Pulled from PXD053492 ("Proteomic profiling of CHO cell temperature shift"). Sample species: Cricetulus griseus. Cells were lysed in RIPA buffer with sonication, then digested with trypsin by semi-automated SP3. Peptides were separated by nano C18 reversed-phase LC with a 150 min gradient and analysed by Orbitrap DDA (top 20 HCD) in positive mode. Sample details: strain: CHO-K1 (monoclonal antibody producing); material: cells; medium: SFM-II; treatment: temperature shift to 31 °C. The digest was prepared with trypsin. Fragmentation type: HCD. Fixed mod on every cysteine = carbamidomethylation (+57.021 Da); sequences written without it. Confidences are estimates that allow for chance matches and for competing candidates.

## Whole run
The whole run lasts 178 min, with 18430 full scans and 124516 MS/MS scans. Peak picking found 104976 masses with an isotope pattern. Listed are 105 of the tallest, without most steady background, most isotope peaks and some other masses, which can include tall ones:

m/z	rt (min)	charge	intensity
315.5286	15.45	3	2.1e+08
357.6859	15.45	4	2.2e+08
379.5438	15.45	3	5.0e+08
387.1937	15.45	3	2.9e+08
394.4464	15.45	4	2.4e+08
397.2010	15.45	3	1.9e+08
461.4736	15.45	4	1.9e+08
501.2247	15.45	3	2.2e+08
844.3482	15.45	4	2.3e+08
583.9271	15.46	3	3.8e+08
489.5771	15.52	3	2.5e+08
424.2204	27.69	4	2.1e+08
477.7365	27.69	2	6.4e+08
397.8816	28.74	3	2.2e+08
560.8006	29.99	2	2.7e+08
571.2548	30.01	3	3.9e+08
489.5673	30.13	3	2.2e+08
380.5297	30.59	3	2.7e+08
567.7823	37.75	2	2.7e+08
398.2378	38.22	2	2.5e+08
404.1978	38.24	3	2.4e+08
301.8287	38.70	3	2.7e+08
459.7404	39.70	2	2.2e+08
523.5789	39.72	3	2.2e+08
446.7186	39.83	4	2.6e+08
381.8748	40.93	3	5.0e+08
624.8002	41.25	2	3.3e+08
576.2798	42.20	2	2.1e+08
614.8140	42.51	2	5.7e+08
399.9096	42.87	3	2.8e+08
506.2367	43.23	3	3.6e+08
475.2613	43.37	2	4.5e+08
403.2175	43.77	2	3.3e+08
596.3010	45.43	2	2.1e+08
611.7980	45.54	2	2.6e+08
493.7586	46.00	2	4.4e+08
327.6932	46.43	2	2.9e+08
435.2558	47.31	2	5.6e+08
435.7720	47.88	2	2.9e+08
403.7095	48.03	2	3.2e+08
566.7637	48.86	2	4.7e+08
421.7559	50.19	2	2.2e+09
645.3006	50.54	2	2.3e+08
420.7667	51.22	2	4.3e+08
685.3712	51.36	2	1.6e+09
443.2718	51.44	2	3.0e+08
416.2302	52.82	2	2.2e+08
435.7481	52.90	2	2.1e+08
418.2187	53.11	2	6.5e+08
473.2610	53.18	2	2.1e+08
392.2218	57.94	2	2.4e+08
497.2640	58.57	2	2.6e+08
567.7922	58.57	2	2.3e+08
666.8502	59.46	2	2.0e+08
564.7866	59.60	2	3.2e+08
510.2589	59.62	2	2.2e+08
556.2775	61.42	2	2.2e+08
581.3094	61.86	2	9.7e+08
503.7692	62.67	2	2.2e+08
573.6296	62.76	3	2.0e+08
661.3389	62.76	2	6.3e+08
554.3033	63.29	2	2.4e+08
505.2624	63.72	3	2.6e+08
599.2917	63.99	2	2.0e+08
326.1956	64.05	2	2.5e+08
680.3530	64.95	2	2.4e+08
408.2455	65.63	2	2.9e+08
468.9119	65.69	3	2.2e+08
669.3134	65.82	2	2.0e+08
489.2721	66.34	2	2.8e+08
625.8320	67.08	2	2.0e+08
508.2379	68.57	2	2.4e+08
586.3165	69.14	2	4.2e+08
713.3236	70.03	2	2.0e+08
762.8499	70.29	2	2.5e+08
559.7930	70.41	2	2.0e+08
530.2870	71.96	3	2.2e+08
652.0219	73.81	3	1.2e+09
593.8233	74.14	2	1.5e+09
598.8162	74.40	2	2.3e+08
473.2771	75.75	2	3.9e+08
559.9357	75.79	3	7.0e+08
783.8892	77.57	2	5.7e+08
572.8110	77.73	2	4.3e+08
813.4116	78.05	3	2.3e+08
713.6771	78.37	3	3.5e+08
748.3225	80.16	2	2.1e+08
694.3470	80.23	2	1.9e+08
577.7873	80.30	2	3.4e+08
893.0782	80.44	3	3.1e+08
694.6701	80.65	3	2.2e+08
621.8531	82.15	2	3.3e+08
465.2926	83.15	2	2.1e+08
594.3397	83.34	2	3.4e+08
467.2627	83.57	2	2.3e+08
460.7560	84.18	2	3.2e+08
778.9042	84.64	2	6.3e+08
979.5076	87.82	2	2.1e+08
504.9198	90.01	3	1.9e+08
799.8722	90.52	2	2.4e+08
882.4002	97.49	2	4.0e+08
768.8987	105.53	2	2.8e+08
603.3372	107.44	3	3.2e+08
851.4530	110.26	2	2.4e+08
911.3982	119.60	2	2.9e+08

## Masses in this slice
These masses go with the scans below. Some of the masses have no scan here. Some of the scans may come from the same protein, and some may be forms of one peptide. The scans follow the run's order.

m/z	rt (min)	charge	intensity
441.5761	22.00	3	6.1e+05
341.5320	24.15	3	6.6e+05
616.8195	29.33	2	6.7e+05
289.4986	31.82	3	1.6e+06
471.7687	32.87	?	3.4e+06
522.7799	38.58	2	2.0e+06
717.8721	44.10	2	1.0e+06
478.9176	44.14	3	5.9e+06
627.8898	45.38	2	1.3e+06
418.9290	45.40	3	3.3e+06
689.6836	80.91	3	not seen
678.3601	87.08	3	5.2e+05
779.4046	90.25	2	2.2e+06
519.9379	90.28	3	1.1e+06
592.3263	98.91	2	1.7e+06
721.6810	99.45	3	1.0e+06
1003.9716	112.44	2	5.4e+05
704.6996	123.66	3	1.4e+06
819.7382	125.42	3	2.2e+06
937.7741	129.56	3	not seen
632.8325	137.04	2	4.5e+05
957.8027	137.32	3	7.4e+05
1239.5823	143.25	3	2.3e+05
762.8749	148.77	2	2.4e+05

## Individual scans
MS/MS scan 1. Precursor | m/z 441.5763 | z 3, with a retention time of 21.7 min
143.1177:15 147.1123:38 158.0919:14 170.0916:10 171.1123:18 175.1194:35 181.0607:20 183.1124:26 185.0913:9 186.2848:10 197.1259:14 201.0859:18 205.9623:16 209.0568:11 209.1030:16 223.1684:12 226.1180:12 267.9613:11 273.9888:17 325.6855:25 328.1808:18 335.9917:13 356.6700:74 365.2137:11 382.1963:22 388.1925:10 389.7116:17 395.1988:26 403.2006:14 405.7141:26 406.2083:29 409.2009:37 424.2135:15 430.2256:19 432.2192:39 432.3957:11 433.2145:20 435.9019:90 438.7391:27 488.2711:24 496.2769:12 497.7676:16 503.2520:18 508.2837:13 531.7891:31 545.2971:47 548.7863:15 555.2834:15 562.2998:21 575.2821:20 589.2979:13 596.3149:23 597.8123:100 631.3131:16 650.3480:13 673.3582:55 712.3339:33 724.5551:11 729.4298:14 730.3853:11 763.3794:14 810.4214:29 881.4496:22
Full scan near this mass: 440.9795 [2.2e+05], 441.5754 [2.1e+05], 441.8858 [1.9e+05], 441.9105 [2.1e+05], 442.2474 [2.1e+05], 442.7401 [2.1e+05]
Leading candidate: KAEIAHQLQER (confident, 99%)
From: Mitochondrial inner membrane protein OXA1L (Oxa1l, G3HRC8)
Assigned peaks: y1 175.1194, y3 432.2192, y4 545.2971, y5 673.3582, y6 810.4214, y6++ 405.7141, y7 881.4496, y8++ 497.7676, y9++ 562.2998, y10++ 597.8123, b6++ 325.6855, b7++ 389.7116, y1-NH3 158.0919, y5-H2O++ 328.1808, y10-NH3++ 589.2979, b2-NH3 183.1124, b5-NH3 496.2769, precursor-NH3+++ 435.9019, int(AE) 201.0859, int(AH) 209.1030

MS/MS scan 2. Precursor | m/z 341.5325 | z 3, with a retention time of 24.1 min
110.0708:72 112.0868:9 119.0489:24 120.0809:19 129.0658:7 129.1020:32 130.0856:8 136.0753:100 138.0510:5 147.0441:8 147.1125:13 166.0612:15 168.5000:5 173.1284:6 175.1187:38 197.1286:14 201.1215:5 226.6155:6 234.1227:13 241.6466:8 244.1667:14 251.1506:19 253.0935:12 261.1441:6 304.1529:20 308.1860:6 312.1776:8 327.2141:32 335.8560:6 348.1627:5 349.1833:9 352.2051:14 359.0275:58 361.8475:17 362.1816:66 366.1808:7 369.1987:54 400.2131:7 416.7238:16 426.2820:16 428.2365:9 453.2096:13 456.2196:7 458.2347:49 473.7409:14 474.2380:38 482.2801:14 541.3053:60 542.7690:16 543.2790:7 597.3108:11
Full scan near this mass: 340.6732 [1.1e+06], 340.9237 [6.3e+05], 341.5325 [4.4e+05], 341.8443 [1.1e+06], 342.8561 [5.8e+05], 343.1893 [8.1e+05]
Leading candidate: RVAVDLGHR (confident, 99%)
From: Polyribonucleotide nucleotidyltransferase 1, mitochondrial (Pnpt1, A0A8C2LVM9)
Assigned peaks: y1 175.1187, y2 312.1776, y3 369.1987, y4 482.2801, y4++ 241.6466, y5 597.3108, b3 327.2141, b4 426.2820, b5 541.3053, b2-NH3++ 120.0809, precursor-NH3+++ 335.8560, imm(H) 110.0708, imm(R-NH3) 112.0868

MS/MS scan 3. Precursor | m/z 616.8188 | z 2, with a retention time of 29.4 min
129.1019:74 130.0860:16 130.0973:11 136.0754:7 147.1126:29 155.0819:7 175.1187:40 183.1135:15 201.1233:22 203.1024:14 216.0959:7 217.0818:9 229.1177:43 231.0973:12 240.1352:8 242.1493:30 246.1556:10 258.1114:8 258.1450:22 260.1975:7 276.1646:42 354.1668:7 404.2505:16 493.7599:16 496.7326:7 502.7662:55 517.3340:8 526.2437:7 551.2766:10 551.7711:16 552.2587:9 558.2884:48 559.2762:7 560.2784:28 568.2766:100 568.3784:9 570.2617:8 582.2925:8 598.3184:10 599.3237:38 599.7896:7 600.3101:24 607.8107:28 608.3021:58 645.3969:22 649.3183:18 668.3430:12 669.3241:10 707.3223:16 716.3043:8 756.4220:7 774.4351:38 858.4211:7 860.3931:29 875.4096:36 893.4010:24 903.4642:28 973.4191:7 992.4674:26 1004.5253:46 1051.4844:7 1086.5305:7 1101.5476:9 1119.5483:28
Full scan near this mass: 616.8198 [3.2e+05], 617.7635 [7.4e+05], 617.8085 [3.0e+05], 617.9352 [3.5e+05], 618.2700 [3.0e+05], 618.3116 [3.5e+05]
Leading candidate: LDTEEQLKEK (confident, 99%)
From: Polyribonucleotide nucleotidyltransferase 1, mitochondrial (Pnpt1, A0A8C2LVM9)
Assigned peaks: y1 147.1126, y3 404.2505, y4 517.3340, y5 645.3969, y6 774.4351, y8 1004.5253, y8++ 502.7662, y9 1119.5483, y9++ 560.2784, b2 229.1177, b6 716.3043, b9 1086.5305, y1-H2O 129.1019, y1-NH3 130.0860, y2-H2O 258.1450, y6-H2O 756.4220, y8-H2O++ 493.7599, y9-H2O 1101.5476, y9-H2O++ 551.2766, y9-NH3++ 551.7711, a2 201.1233, precursor-H2O++ 607.8107, precursor-NH3++ 608.3021, int(TE-CO) 203.1024, int(DT) 217.0818, int(TE) 231.0973, int(QL) 242.1493

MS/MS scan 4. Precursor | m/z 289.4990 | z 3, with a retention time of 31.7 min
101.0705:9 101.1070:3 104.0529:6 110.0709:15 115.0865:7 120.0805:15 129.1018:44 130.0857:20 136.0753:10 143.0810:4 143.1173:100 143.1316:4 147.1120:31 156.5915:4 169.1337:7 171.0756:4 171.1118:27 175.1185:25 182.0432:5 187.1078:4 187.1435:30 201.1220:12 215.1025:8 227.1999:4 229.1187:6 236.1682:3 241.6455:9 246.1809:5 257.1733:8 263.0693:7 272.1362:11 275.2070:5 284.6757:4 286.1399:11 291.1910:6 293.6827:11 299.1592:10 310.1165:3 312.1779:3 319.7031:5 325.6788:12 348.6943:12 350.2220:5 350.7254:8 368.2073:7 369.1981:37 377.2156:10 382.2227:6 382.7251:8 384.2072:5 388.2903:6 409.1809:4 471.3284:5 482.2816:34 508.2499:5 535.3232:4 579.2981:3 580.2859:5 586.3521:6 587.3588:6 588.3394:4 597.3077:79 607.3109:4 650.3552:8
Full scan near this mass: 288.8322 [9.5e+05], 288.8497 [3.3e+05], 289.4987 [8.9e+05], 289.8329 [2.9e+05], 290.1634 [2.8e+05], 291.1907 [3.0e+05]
Compared with scan 2, this peptide measures about 156.10 Da lighter. Shared peaks include scan 2's y1, y2, y3, y4, y4++ and y5. Shifted by that mass: scan 2's b3 to 171.1118 (b2 here).
Leading candidate: VAVDLGHR (confident, 99%)
From: Polyribonucleotide nucleotidyltransferase 1, mitochondrial (Pnpt1, A0A8C2LVM9)
Assigned peaks: y1 175.1185, y2 312.1779, y2++ 156.5915, y3 369.1981, y4 482.2816, y4++ 241.6455, y5 597.3077, y5++ 299.1592, y6++ 348.6943, y7++ 384.2072, b2 171.1118, y5-H2O 579.2981, y5-NH3 580.2859, a2 143.1173, int(VD-CO) 187.1078, int(DL-CO) 201.1220, int(VD) 215.1025, int(DL) 229.1187, int(AVD) 286.1399, imm(H) 110.0709

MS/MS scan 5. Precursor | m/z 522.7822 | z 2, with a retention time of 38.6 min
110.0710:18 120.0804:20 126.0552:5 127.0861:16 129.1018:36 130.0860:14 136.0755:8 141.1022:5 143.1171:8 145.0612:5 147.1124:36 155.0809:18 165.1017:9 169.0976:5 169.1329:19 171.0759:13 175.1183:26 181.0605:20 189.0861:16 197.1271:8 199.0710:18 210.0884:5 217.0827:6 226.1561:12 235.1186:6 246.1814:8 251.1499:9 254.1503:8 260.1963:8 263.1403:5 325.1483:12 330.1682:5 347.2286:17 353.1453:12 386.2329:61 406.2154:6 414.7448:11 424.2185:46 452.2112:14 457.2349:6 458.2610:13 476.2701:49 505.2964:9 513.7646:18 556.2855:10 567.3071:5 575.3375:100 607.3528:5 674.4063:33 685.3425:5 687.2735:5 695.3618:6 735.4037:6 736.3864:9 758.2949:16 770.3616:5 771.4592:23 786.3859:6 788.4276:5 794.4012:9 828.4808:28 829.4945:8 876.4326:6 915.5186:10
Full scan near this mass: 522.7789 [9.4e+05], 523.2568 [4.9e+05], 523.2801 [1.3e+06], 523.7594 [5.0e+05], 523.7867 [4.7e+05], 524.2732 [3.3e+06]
Leading candidate: ESGPVVETVK (confident, 99%)
From: Polyribonucleotide nucleotidyltransferase 1, mitochondrial (Pnpt1, A0A8C2LVM9)
Assigned peaks: y1 147.1124, y2 246.1814, y3 347.2286, y4 476.2701, y5 575.3375, y6 674.4063, y7 771.4592, y7++ 386.2329, y8 828.4808, y8++ 414.7448, y9 915.5186, y9++ 458.2610, b2 217.0827, y1-H2O 129.1018, y1-NH3 130.0860, b2-H2O 199.0710, b4-H2O 353.1453, b5-H2O 452.2112, a2 189.0861, int(GP-CO) 127.0861, int(SG) 145.0612, int(GP) 155.0809, int(PV-CO) 169.1329, int(PV) 197.1271, int(GPV) 254.1503

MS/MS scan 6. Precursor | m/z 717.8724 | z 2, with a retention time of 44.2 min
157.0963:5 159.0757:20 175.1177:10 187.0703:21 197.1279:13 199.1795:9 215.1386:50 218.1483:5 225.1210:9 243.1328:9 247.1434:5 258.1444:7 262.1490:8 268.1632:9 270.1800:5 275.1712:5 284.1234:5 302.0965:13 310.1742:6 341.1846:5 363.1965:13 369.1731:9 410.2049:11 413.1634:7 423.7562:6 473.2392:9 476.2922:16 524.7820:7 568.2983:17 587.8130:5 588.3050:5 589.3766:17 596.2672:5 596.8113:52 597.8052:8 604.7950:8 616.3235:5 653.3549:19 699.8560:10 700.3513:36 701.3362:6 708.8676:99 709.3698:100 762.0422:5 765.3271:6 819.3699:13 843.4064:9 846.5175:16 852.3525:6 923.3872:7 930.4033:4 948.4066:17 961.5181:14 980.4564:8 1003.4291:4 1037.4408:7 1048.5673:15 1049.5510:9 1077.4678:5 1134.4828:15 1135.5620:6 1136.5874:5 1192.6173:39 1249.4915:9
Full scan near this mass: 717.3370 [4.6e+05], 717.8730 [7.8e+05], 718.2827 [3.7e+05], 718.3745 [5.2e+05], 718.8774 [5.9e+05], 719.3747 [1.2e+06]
Leading candidate: EIGSSDKEILTSR (confident, 99%)
From: Polyribonucleotide nucleotidyltransferase 1, mitochondrial (Pnpt1, A0A8C2LVM9)
Assigned peaks: y1 175.1177, y2 262.1490, y3 363.1965, y4 476.2922, y5 589.3766, y7 846.5175, y7++ 423.7562, y8 961.5181, y9 1048.5673, y9++ 524.7820, y10++ 568.2983, y11 1192.6173, y11++ 596.8113, y12++ 653.3549, b2 243.1328, y11-H2O++ 587.8130, y11-NH3++ 588.3050, b2-H2O 225.1210, b4-H2O 369.1731, a2 215.1386, precursor-H2O++ 708.8676, precursor-NH3++ 709.3698, int(KE) 258.1444

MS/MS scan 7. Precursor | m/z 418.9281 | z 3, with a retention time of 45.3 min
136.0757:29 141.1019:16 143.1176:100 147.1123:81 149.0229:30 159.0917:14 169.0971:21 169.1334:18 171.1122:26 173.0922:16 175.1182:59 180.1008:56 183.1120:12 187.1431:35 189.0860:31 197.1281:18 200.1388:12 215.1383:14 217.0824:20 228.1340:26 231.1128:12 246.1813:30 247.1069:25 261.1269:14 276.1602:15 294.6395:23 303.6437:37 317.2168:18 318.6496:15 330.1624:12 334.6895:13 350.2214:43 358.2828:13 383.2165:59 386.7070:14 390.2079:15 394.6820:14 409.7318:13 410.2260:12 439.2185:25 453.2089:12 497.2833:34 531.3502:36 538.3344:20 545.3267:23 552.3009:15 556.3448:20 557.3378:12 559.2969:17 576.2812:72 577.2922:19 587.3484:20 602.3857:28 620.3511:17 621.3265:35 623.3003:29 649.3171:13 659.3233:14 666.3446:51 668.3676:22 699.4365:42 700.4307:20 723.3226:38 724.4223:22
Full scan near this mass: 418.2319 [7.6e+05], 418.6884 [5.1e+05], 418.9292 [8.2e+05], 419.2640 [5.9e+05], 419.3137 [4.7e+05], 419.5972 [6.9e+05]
Leading candidate: KVLQSPAITAVK (confident, 99%)
From: Polyribonucleotide nucleotidyltransferase 1, mitochondrial (Pnpt1, A0A8C2LVM9)
Assigned peaks: y1 147.1123, y2 246.1813, y3 317.2168, y5 531.3502, y6 602.3857, y7 699.4365, y7++ 350.2214, b5 556.3448, b7 724.4223, b5-H2O 538.3344

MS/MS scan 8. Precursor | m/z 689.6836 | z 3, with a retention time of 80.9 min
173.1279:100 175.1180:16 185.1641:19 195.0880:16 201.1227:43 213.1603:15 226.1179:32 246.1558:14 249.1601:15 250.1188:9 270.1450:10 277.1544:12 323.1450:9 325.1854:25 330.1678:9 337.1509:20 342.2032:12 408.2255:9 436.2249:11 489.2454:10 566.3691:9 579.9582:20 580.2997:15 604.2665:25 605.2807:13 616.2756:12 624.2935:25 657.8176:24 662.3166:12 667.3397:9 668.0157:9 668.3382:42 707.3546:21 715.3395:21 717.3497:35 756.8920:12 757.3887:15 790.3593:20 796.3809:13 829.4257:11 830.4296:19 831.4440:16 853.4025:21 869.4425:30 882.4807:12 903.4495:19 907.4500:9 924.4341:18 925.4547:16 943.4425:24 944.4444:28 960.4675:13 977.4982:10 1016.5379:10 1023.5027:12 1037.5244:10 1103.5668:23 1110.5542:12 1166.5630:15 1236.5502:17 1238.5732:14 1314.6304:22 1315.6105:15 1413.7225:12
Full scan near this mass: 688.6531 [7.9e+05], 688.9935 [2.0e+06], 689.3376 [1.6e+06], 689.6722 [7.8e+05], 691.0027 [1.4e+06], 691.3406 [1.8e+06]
Leading candidate: SIEPQVVGFSGLADDKNYK (confident, 99%)
From: BAG family molecular chaperone regulator 5 (Bag5, A0A9J7G020)
Assigned peaks: y5 667.3397, y7 853.4025, y9 1023.5027, y10 1110.5542, y12 1314.6304, y12++ 657.8176, y13++ 707.3546, y14++ 756.8920, y16++ 869.4425, b2 201.1227, b3 330.1678, y17-NH3++ 925.4547, a2 173.1279, int(PQV) 325.1854, y14++ isotope 757.3887
Probable co-eluting peptide: RAEDGSVIDYELIDQDAR (3+), giving y1 175.1180, y2 246.1558, y5 604.2665, b7 715.3395, y6 717.3497, y7 830.4296, b9 943.4425

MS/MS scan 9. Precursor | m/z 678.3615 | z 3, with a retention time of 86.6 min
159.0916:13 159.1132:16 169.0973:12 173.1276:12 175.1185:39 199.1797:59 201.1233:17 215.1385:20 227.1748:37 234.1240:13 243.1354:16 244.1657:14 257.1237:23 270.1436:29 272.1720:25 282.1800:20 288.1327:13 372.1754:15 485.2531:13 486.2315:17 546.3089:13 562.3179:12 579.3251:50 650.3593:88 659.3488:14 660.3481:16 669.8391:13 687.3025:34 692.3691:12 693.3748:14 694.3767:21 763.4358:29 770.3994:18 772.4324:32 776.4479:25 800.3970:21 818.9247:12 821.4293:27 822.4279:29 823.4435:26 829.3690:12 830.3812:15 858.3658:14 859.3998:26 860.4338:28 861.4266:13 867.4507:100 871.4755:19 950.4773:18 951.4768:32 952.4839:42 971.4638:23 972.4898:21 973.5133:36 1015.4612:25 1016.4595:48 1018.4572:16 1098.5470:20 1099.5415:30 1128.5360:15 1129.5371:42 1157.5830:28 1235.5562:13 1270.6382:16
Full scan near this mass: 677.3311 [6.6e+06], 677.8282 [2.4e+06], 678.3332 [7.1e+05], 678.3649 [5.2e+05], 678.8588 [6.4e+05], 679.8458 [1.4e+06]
Leading candidate: LSVPPHEGPGGELIAGALYR (probable, 90%)
From: Dynactin subunit 1 (A0A8C2LRX9)
Assigned peaks: y1 175.1185, y5 579.3251, y6 650.3593, y15++ 770.3994, y16++ 818.9247, y17++ 867.4507, b2 201.1233, b13 1270.6382, b14++ 692.3691, b3-H2O 282.1800, a2 173.1276

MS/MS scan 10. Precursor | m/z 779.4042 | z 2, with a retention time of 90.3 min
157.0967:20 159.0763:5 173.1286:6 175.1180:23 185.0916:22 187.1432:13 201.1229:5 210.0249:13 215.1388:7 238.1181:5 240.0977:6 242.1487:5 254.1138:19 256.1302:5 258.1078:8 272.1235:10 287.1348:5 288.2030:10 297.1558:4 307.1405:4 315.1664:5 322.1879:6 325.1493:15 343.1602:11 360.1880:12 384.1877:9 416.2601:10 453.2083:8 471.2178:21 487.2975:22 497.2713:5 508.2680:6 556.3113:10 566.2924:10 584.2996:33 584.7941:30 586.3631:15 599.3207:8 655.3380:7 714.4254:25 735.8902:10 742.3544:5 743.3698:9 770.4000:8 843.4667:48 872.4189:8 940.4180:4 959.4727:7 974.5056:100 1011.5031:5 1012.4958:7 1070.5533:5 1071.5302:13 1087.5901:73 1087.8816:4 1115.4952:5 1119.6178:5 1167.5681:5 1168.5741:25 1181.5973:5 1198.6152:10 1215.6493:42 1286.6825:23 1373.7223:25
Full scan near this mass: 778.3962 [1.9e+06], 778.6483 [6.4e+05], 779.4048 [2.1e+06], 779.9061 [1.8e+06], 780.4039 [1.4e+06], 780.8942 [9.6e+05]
Leading candidate: SPSAQLMEQVAQLR (confident, 99%)
From: Dynactin subunit 1 (A0A8C2LRX9)
Assigned peaks: y1 175.1180, y2 288.2030, y3 416.2601, y4 487.2975, y5 586.3631, y6 714.4254, y7 843.4667, y8 974.5056, y9 1087.5901, y10 1215.6493, y11 1286.6825, y12 1373.7223, y13++ 735.8902, b2 185.0916, b3 272.1235, b4 343.1602, b5 471.2178, b6 584.2996, y9-NH3 1070.5533, y10-NH3 1198.6152, y10-H2O++ 599.3207, b3-H2O 254.1138, b4-H2O 325.1493, b5-H2O 453.2083, b6-H2O 566.2924, a2 157.0967, a4 315.1664, a6 556.3113, precursor-H2O++ 770.4000, int(SA) 159.0763, int(PSA-H2O) 238.1181, int(EQ-H2O) 240.0977, int(QL) 242.1487, int(PSA) 256.1302, int(EQ) 258.1078, int(SAQ) 287.1348, int(PSAQ) 384.1877, int(PSAQL) 497.2713

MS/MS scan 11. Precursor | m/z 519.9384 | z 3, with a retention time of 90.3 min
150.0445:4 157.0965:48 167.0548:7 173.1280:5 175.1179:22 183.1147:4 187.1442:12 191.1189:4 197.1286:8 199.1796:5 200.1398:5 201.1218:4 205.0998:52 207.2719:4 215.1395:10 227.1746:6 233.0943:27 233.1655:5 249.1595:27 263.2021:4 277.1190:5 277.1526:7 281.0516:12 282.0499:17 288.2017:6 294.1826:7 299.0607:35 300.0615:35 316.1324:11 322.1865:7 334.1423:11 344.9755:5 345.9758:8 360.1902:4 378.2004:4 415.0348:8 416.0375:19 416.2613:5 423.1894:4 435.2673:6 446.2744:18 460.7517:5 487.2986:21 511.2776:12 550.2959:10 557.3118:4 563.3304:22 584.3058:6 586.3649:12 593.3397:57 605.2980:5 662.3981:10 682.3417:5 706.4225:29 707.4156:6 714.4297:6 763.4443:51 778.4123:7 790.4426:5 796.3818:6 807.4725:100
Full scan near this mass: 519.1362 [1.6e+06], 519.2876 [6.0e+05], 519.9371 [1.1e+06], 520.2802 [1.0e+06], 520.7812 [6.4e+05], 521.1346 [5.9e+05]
The same neutral mass as scan 10, at another charge and at about the same time. The peaks in common include that scan's b6, y1, y2, y3, y4, y5 and y6.
Leading candidate: SPSAQLMEQVAQLR (probable, 90%)
From: Dynactin subunit 1 (A0A8C2LRX9)
Assigned peaks: y1 175.1179, y2 288.2017, y3 416.2613, y4 487.2986, y5 586.3649, y6 714.4297, b6 584.3058, a2 157.0965
Probable co-eluting peptide: TMTLFSALR (2+), giving b2 233.0943, b3 334.1423, y4 446.2744, y5 593.3397, y6 706.4225, y7 807.4725

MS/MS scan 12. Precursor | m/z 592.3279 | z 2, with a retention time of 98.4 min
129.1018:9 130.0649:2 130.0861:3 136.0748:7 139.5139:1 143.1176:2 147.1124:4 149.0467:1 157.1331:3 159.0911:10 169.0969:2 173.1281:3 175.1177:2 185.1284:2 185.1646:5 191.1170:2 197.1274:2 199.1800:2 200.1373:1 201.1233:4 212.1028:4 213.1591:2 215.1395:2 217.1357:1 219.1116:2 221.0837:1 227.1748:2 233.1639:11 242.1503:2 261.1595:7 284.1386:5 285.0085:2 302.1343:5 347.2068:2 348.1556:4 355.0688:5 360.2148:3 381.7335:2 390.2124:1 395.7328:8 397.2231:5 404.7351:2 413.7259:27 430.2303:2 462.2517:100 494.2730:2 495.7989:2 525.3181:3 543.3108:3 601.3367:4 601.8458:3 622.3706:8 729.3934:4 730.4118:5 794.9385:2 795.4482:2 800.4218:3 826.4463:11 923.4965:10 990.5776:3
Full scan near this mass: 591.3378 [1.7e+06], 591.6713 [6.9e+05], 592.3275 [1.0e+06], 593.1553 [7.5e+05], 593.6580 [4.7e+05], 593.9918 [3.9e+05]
Leading candidate: LFPPWIKPAD (confident, 99%)
From: Pre-mRNA-processing-splicing factor 8 (Prpf8, A0A9J7GDA7)
Assigned peaks: y3 302.1343, y4 430.2303, y5 543.3108, y6 729.3934, y7 826.4463, y7++ 413.7259, y8 923.4965, y8++ 462.2517, b2 261.1595, a2 233.1639, int(PA) 169.0969, int(PW) 284.1386, int(PWI) 397.2231, int(PPWI) 494.2730, int(PWIK) 525.3181, int(PPWIK) 622.3706, imm(W) 159.0911

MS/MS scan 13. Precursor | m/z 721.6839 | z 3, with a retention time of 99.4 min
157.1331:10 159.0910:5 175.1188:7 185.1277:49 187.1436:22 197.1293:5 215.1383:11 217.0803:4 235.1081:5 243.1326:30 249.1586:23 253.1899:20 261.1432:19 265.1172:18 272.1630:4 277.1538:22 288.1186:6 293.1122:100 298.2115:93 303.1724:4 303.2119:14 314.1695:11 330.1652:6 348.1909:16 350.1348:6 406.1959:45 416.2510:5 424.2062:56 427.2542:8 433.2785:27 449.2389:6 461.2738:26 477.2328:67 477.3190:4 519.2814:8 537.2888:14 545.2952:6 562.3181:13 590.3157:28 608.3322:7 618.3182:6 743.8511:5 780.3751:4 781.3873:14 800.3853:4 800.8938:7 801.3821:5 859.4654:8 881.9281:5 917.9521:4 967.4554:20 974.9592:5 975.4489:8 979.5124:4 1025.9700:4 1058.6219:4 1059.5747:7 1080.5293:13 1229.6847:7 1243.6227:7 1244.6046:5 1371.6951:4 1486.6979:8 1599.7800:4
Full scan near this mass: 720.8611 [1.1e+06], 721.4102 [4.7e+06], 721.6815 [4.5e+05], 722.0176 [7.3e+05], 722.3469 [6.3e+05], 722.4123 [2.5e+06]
Leading candidate: ITDAYLDQYLWYEADKR (confident, 99%)
From: Pre-mRNA-processing-splicing factor 8 (Prpf8, A0A9J7GDA7)
Assigned peaks: y1 175.1188, y2 303.2119, y5 618.3182, y6 781.3873, y7 967.4554, y8 1080.5293, y9 1243.6227, y10 1371.6951, y11 1486.6979, y11++ 743.8511, y12 1599.7800, y12++ 800.3853, y13++ 881.9281, y15++ 974.9592, b2 215.1383, b3 330.1652, b2-H2O 197.1293, a2 187.1436, imm(W) 159.0910, y12++ isotope 800.8938

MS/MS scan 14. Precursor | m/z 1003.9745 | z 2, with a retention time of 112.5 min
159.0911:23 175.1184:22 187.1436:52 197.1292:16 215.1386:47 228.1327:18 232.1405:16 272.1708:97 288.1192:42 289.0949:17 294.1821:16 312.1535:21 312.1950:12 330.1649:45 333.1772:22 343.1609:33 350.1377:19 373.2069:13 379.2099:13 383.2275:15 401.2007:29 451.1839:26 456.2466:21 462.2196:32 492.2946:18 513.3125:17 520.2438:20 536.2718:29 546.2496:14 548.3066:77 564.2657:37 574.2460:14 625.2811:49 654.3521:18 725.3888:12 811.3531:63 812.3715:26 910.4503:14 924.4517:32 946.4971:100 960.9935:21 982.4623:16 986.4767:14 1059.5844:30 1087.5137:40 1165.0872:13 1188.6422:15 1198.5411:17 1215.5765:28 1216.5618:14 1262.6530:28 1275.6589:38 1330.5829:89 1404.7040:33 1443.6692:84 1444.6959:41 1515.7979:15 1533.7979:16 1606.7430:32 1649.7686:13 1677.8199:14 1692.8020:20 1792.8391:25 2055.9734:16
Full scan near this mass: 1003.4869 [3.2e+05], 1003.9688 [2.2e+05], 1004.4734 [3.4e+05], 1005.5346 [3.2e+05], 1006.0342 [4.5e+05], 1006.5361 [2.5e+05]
Relative to scan 13, the neutral mass is about 156.10 Da lighter. Recurring here: scan 13's b2 and b3. Shifted by that mass: scan 13's y5 to 462.2196 (y4 here), y6 to 625.2811 (y5 here), y7 to 811.3531 (y6 here), y8 to 924.4517 (y7 here), y9 to 1087.5137 (y8 here).
Leading candidate: ITDAYLDQYLWYEADK (confident, 99%)
From: Pre-mRNA-processing-splicing factor 8 (Prpf8, A0A9J7GDA7)
Assigned peaks: y3 333.1772, y4 462.2196, y5 625.2811, y6 811.3531, y7 924.4517, y8 1087.5137, y9 1215.5765, y10 1330.5829, y11 1443.6692, y12 1606.7430, y14 1792.8391, b2 215.1386, b3 330.1649, b4 401.2007, b5 564.2657, y9-NH3 1198.5411, b2-H2O 197.1292, b3-H2O 312.1535, b5-H2O 546.2496, a2 187.1436, a4 373.2069, a5 536.2718, int(TDA) 288.1192, int(TDAY) 451.1839, imm(W) 159.0911

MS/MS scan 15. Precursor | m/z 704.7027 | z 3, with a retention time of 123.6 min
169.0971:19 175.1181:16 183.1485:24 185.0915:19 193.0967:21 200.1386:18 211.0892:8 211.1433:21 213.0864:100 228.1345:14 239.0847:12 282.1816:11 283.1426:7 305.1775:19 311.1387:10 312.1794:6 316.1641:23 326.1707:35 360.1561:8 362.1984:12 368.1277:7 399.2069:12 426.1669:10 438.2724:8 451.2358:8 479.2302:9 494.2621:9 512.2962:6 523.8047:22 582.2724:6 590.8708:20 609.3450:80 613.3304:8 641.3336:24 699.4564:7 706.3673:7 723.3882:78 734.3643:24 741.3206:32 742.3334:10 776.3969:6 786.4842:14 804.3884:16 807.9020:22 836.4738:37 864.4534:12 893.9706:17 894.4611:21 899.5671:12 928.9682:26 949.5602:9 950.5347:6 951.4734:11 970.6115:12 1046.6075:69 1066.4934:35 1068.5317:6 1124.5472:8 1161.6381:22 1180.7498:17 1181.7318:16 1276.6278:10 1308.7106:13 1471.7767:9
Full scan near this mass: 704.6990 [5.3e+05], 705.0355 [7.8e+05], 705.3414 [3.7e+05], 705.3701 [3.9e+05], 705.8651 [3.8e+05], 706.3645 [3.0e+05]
Leading candidate: PDLPAFYFDPLINPISHR (confident, 99%)
From: Pre-mRNA-processing-splicing factor 8 (Prpf8, A0A9J7GDA7)
Assigned peaks: y1 175.1181, y2 312.1794, y3 399.2069, y4 512.2962, y5 609.3450, y5++ 305.1775, y6 723.3882, y6++ 362.1984, y7 836.4738, y8 949.5602, y9 1046.6075, y9++ 523.8047, y10 1161.6381, y11 1308.7106, y12 1471.7767, y15++ 893.9706, b2 213.0864, b3 326.1707, b5 494.2621, b6 641.3336, b7 804.3884, b8 951.4734, b9 1066.4934, b11 1276.6278, y6-NH3 706.3673, a2 185.0915, a6 613.3304, a7 776.3969, int(PA) 169.0971, int(LP-CO) 183.1485, int(IN-CO) 200.1386, int(LP) 211.1433, int(IN) 228.1345, int(LPA) 282.1816, int(FY-CO) 283.1426, int(FY) 311.1387, int(PAF) 316.1641, int(FDP) 360.1561, int(YFD) 426.1669, int(PLIN) 438.2724, int(PAFY) 479.2302, int(PAFYFD) 741.3206

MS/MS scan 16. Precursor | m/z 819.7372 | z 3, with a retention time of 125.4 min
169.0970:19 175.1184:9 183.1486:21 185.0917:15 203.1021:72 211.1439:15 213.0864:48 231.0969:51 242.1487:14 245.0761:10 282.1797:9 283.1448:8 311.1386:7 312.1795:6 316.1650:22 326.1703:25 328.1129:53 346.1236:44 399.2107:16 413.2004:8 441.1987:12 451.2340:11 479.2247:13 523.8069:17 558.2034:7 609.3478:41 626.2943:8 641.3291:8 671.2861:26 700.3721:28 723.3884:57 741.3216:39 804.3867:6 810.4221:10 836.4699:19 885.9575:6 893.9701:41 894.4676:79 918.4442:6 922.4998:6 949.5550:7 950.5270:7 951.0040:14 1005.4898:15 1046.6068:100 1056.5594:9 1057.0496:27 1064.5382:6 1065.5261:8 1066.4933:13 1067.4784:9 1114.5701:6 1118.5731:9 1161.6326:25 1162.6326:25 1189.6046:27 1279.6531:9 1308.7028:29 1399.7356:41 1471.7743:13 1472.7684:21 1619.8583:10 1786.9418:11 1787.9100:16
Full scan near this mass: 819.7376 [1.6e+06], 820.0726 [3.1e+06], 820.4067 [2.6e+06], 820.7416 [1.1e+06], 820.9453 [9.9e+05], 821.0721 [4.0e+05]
Compared with scan 15, this peptide measures about 345.10 Da heavier. The peaks in common include scan 15's y7, y8, y9, y9++, y10, y11, y12 and y15++. Shifted by that mass: that scan's b2 to 558.2034 (b5 here), b3 to 671.2861 (b6 here).
Leading candidate: TEDPDLPAFYFDPLINPISHR (confident, 99%)
From: Pre-mRNA-processing-splicing factor 8 (Prpf8, A0A9J7GDA7)
Assigned peaks: y1 175.1184, y2 312.1795, y3 399.2107, y5 609.3478, y6 723.3884, y7 836.4699, y8 949.5550, y9 1046.6068, y9++ 523.8069, y10 1161.6326, y11 1308.7028, y12 1471.7743, y15 1786.9418, y15++ 893.9701, y18++ 1056.5594, b2 231.0969, b3 346.1236, b5 558.2034, b6 671.2861, b2-H2O 213.0864, b3-H2O 328.1129, a2 203.1021, int(PA) 169.0970, int(LP-CO) 183.1486, int(LP) 211.1439, int(ED) 245.0761, int(LPA) 282.1797, int(FY-CO) 283.1448, int(FY) 311.1386, int(PAF) 316.1650, int(PDL) 326.1703, int(DPDL) 441.1987, int(PAFY) 479.2247, int(PAFYF) 626.2943, int(PDLPAF) 641.3291, int(PAFYFD) 741.3216, y15++ isotope 894.4676, y10 isotope 1162.6326, y12 isotope 1472.7684

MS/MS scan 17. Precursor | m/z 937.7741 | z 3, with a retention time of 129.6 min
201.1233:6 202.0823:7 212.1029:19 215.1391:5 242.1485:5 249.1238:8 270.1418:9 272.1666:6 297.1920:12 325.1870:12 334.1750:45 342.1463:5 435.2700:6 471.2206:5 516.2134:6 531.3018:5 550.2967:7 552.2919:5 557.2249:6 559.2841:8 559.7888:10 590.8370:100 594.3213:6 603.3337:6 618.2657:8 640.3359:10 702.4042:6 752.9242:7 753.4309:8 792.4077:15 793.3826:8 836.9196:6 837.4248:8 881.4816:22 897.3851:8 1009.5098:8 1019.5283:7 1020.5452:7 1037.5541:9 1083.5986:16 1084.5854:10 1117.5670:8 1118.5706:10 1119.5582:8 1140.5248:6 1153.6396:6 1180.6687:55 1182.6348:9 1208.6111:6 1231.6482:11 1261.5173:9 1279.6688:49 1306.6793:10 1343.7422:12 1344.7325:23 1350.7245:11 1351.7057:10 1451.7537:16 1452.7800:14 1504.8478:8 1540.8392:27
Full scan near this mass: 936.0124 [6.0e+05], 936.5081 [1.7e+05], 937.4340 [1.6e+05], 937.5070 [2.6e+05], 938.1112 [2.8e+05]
Leading candidate: NSSSLESPEDSQVTAPDSVFALDFLR (probable, 90%)
From: Surfeit locus protein 6 (Surf6, A0A9J7GA44)
Assigned peaks: y3 435.2700, y4 550.2967, y7 881.4816, y10 1182.6348, y11 1279.6688, y11++ 640.3359, y12 1350.7245, y13 1451.7537, b2 202.0823, b6 618.2657, b12 1261.5173, b5-H2O 471.2206, int(SVF) 334.1750

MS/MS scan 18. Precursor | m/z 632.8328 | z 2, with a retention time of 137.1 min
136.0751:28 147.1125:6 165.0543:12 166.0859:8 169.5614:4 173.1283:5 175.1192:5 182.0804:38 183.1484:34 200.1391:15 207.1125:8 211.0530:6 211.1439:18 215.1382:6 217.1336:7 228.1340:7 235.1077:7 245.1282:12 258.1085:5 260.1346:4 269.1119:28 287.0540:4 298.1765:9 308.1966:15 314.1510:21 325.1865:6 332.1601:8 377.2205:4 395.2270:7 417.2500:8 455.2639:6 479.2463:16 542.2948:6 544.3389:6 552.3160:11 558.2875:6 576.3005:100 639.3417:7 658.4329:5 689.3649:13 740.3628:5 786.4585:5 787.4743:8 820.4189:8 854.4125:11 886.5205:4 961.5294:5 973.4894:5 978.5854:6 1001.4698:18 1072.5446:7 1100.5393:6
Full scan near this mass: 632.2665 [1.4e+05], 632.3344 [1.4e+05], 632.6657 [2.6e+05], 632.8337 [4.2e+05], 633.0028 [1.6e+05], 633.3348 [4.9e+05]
Leading candidate: FSPIPFPPLSY (confident, 99%)
From: Pre-mRNA-processing-splicing factor 8 (Prpf8, A0A9J7GDA7)
Assigned peaks: y1 182.0804, y2 269.1119, y4 479.2463, y5 576.3005, y7 820.4189, b2 235.1077, b3 332.1601, b5 542.2948, b6 689.3649, y5-H2O 558.2875, b3-H2O 314.1510, a2 207.1125, int(PI-CO) 183.1484, int(PI) 211.1439, int(PF-CO) 217.1336, int(PF) 245.1282, int(SPI) 298.1765, int(PIP) 308.1966, int(SPIP) 395.2270, int(PIPF) 455.2639, int(PIPFP) 552.3160, imm(Y) 136.0751

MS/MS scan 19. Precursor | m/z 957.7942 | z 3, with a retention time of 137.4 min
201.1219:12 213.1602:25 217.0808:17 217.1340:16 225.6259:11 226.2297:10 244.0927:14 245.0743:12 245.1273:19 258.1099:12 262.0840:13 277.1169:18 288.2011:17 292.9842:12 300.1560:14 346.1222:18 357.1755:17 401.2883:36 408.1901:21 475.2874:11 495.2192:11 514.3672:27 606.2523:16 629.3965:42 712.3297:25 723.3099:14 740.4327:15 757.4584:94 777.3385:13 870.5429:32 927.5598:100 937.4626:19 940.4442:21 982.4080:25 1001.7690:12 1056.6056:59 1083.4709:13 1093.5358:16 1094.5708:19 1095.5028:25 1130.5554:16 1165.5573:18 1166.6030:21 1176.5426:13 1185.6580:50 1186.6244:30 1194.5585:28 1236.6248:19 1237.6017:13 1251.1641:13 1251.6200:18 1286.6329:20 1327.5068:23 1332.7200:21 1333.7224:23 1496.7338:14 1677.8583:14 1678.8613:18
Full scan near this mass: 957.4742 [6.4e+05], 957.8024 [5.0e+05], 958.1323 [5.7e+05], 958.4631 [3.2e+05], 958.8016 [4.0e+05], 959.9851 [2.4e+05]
Leading candidate: IVPFYSGGNCVTDEFEEGIQDIILR (confident, 99%)
From: BAG family molecular chaperone regulator 5 (Bag5, A0A9J7G020)
Assigned peaks: y2 288.2011, y3 401.2883, y4 514.3672, y5 629.3965, y6 757.4584, y7 870.5429, y8 927.5598, y9 1056.6056, y10 1185.6580, y11 1332.7200, y14 1677.8583, b2 213.1602, b10 1095.5028, b11 1194.5585, y6-NH3 740.4327, b11-H2O 1176.5426, int(VT) 201.1219, int(TD) 217.0808, int(PF-CO) 217.1340, int(QD) 244.0927, int(PF) 245.1273, int(EF) 277.1169, int(EGI) 300.1560, int(TDE) 346.1222, int(IQD) 357.1755, int(PFY) 408.1901, y11 isotope 1333.7224, y14 isotope 1678.8613

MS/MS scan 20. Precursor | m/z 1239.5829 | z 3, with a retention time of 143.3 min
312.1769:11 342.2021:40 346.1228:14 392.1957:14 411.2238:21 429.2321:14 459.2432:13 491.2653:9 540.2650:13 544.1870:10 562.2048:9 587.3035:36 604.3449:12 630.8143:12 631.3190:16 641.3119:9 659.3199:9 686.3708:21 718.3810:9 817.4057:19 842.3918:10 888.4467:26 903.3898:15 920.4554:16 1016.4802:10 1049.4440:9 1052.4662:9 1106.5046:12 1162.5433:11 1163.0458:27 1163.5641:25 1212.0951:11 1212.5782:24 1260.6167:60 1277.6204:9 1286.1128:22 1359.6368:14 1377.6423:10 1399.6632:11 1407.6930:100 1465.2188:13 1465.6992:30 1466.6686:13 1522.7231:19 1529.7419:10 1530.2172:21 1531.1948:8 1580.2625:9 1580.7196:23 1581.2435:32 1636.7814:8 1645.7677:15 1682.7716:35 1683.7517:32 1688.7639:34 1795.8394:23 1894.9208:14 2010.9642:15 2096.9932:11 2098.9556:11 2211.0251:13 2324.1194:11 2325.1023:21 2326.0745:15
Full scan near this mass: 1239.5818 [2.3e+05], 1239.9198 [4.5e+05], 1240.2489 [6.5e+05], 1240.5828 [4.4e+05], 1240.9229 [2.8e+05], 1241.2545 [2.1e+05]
Leading candidate: DLLSETEDPFFVLNSDVICDFPFQAMVQFHR (confident, 99%)
From: Mannose-1-phosphate guanylyltransferase catalytic subunit beta (Gmppb, A0A8C2QP26)
Assigned peaks: y2 312.1769, y3 459.2432, y4 587.3035, y5 686.3708, y6 817.4057, y7 888.4467, y9 1163.5641, y10 1260.6167, y10++ 630.8143, y11 1407.6930, y12 1522.7231, y13 1682.7716, y14 1795.8394, y15 1894.9208, y17 2096.9932, y18 2211.0251, y19 2324.1194, y19++ 1162.5433, y20++ 1212.0951, y24++ 1465.2188, y25++ 1529.7419, y26++ 1580.2625, b3 342.2021, b4 429.2321, b6 659.3199, b8 903.3898, b4-H2O 411.2238, b5-H2O 540.2650, b6-H2O 641.3119, int(TED) 346.1228, int(PFF) 392.1957, int(PFFV) 491.2653, int(PFFVL) 604.3449, y10++ isotope 631.3190, y19++ isotope 1163.0458

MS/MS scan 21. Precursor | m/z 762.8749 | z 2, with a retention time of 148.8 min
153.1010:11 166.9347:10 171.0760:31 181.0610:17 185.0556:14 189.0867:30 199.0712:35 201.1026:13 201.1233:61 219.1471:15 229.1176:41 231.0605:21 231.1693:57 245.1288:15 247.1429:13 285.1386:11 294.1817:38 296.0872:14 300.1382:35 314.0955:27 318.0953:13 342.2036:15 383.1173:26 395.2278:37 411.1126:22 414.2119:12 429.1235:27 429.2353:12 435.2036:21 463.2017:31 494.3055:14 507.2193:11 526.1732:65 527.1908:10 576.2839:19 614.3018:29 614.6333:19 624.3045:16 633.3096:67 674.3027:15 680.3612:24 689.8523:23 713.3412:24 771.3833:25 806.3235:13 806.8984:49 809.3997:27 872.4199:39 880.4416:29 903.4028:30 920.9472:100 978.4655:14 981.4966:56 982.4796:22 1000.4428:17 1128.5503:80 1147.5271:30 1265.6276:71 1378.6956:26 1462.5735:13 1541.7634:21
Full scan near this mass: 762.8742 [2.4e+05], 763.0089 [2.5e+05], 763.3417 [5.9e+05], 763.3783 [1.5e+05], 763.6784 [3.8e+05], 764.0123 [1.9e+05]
Against scan 20, this peptide measures about 2191.99 Da lighter. Shared peaks include scan 20's b3, b4 and b8.
Leading candidate: DLLSETEDPFFVL (probable, 85%)
From: Mannose-1-phosphate guanylyltransferase catalytic subunit beta (Gmppb, A0A8C2QP26)
Assigned peaks: y2 231.1693, b2 229.1176, b3 342.2036, b4 429.2353, b8 903.4028, b9 1000.4428, b10 1147.5271, a2 201.1233

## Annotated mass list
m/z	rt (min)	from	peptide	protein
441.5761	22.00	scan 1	KAEIAHQLQER	Oxa1l
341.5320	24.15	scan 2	RVAVDLGHR	Pnpt1
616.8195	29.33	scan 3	LDTEEQLKEK	Pnpt1
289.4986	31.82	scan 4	VAVDLGHR	Pnpt1
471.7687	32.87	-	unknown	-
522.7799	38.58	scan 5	ESGPVVETVK	Pnpt1
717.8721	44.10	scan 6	EIGSSDKEILTSR	Pnpt1
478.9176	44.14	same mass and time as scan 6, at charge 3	EIGSSDKEILTSR	Pnpt1
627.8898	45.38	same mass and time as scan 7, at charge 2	KVLQSPAITAVK	Pnpt1
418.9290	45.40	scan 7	KVLQSPAITAVK	Pnpt1
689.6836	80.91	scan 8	SIEPQVVGFSGLADDKNYK	Bag5
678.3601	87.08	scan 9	LSVPPHEGPGGELIAGALYR	Dynactin subunit 1 (A0A8C2LRX9)
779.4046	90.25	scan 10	SPSAQLMEQVAQLR	Dynactin subunit 1 (A0A8C2LRX9)
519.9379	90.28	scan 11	SPSAQLMEQVAQLR	Dynactin subunit 1 (A0A8C2LRX9)
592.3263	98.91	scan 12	LFPPWIKPAD	Prpf8
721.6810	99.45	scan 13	ITDAYLDQYLWYEADKR	Prpf8
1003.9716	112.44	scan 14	ITDAYLDQYLWYEADK	Prpf8
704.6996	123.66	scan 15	PDLPAFYFDPLINPISHR	Prpf8
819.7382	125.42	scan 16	TEDPDLPAFYFDPLINPISHR	Prpf8
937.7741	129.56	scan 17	NSSSLESPEDSQVTAPDSVFALDFLR	Surf6
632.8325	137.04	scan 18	FSPIPFPPLSY	Prpf8
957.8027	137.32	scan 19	IVPFYSGGNCVTDEFEEGIQDIILR	Bag5
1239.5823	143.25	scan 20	DLLSETEDPFFVLNSDVICDFPFQAMVQFHR	Gmppb
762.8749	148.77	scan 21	DLLSETEDPFFVL	Gmppb

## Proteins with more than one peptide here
- Scans 2, 3, 4, 5, 6 and 7: 6 peptides of Polyribonucleotide nucleotidyltransferase 1, mitochondrial (Pnpt1, A0A8C2LVM9). These scans cover residues 52-60, 126-138, 324-333, 608-617 and 756-767 of its 790 residues.
- Scans 8 and 19: 2 peptides of BAG family molecular chaperone regulator 5 (Bag5, A0A9J7G020). These scans cover residues 35-53 and 122-146 of its 460 residues.
- Scans 9, 10 and 11: 2 peptides of Dynactin subunit 1 (A0A8C2LRX9). These scans cover residues 1134-1153 and 1183-1196 of its 1281 residues.
- Scans 12, 13, 14, 15, 16 and 18: 6 peptides of Pre-mRNA-processing-splicing factor 8 (Prpf8, A0A9J7GDA7). These scans cover residues 342-362, 822-832, 917-933 and 935-944 of its 2335 residues.
- Scans 20 and 21: 2 peptides of Mannose-1-phosphate guanylyltransferase catalytic subunit beta (Gmppb, A0A8C2QP26). These scans cover residues 95-125 of its 360 residues.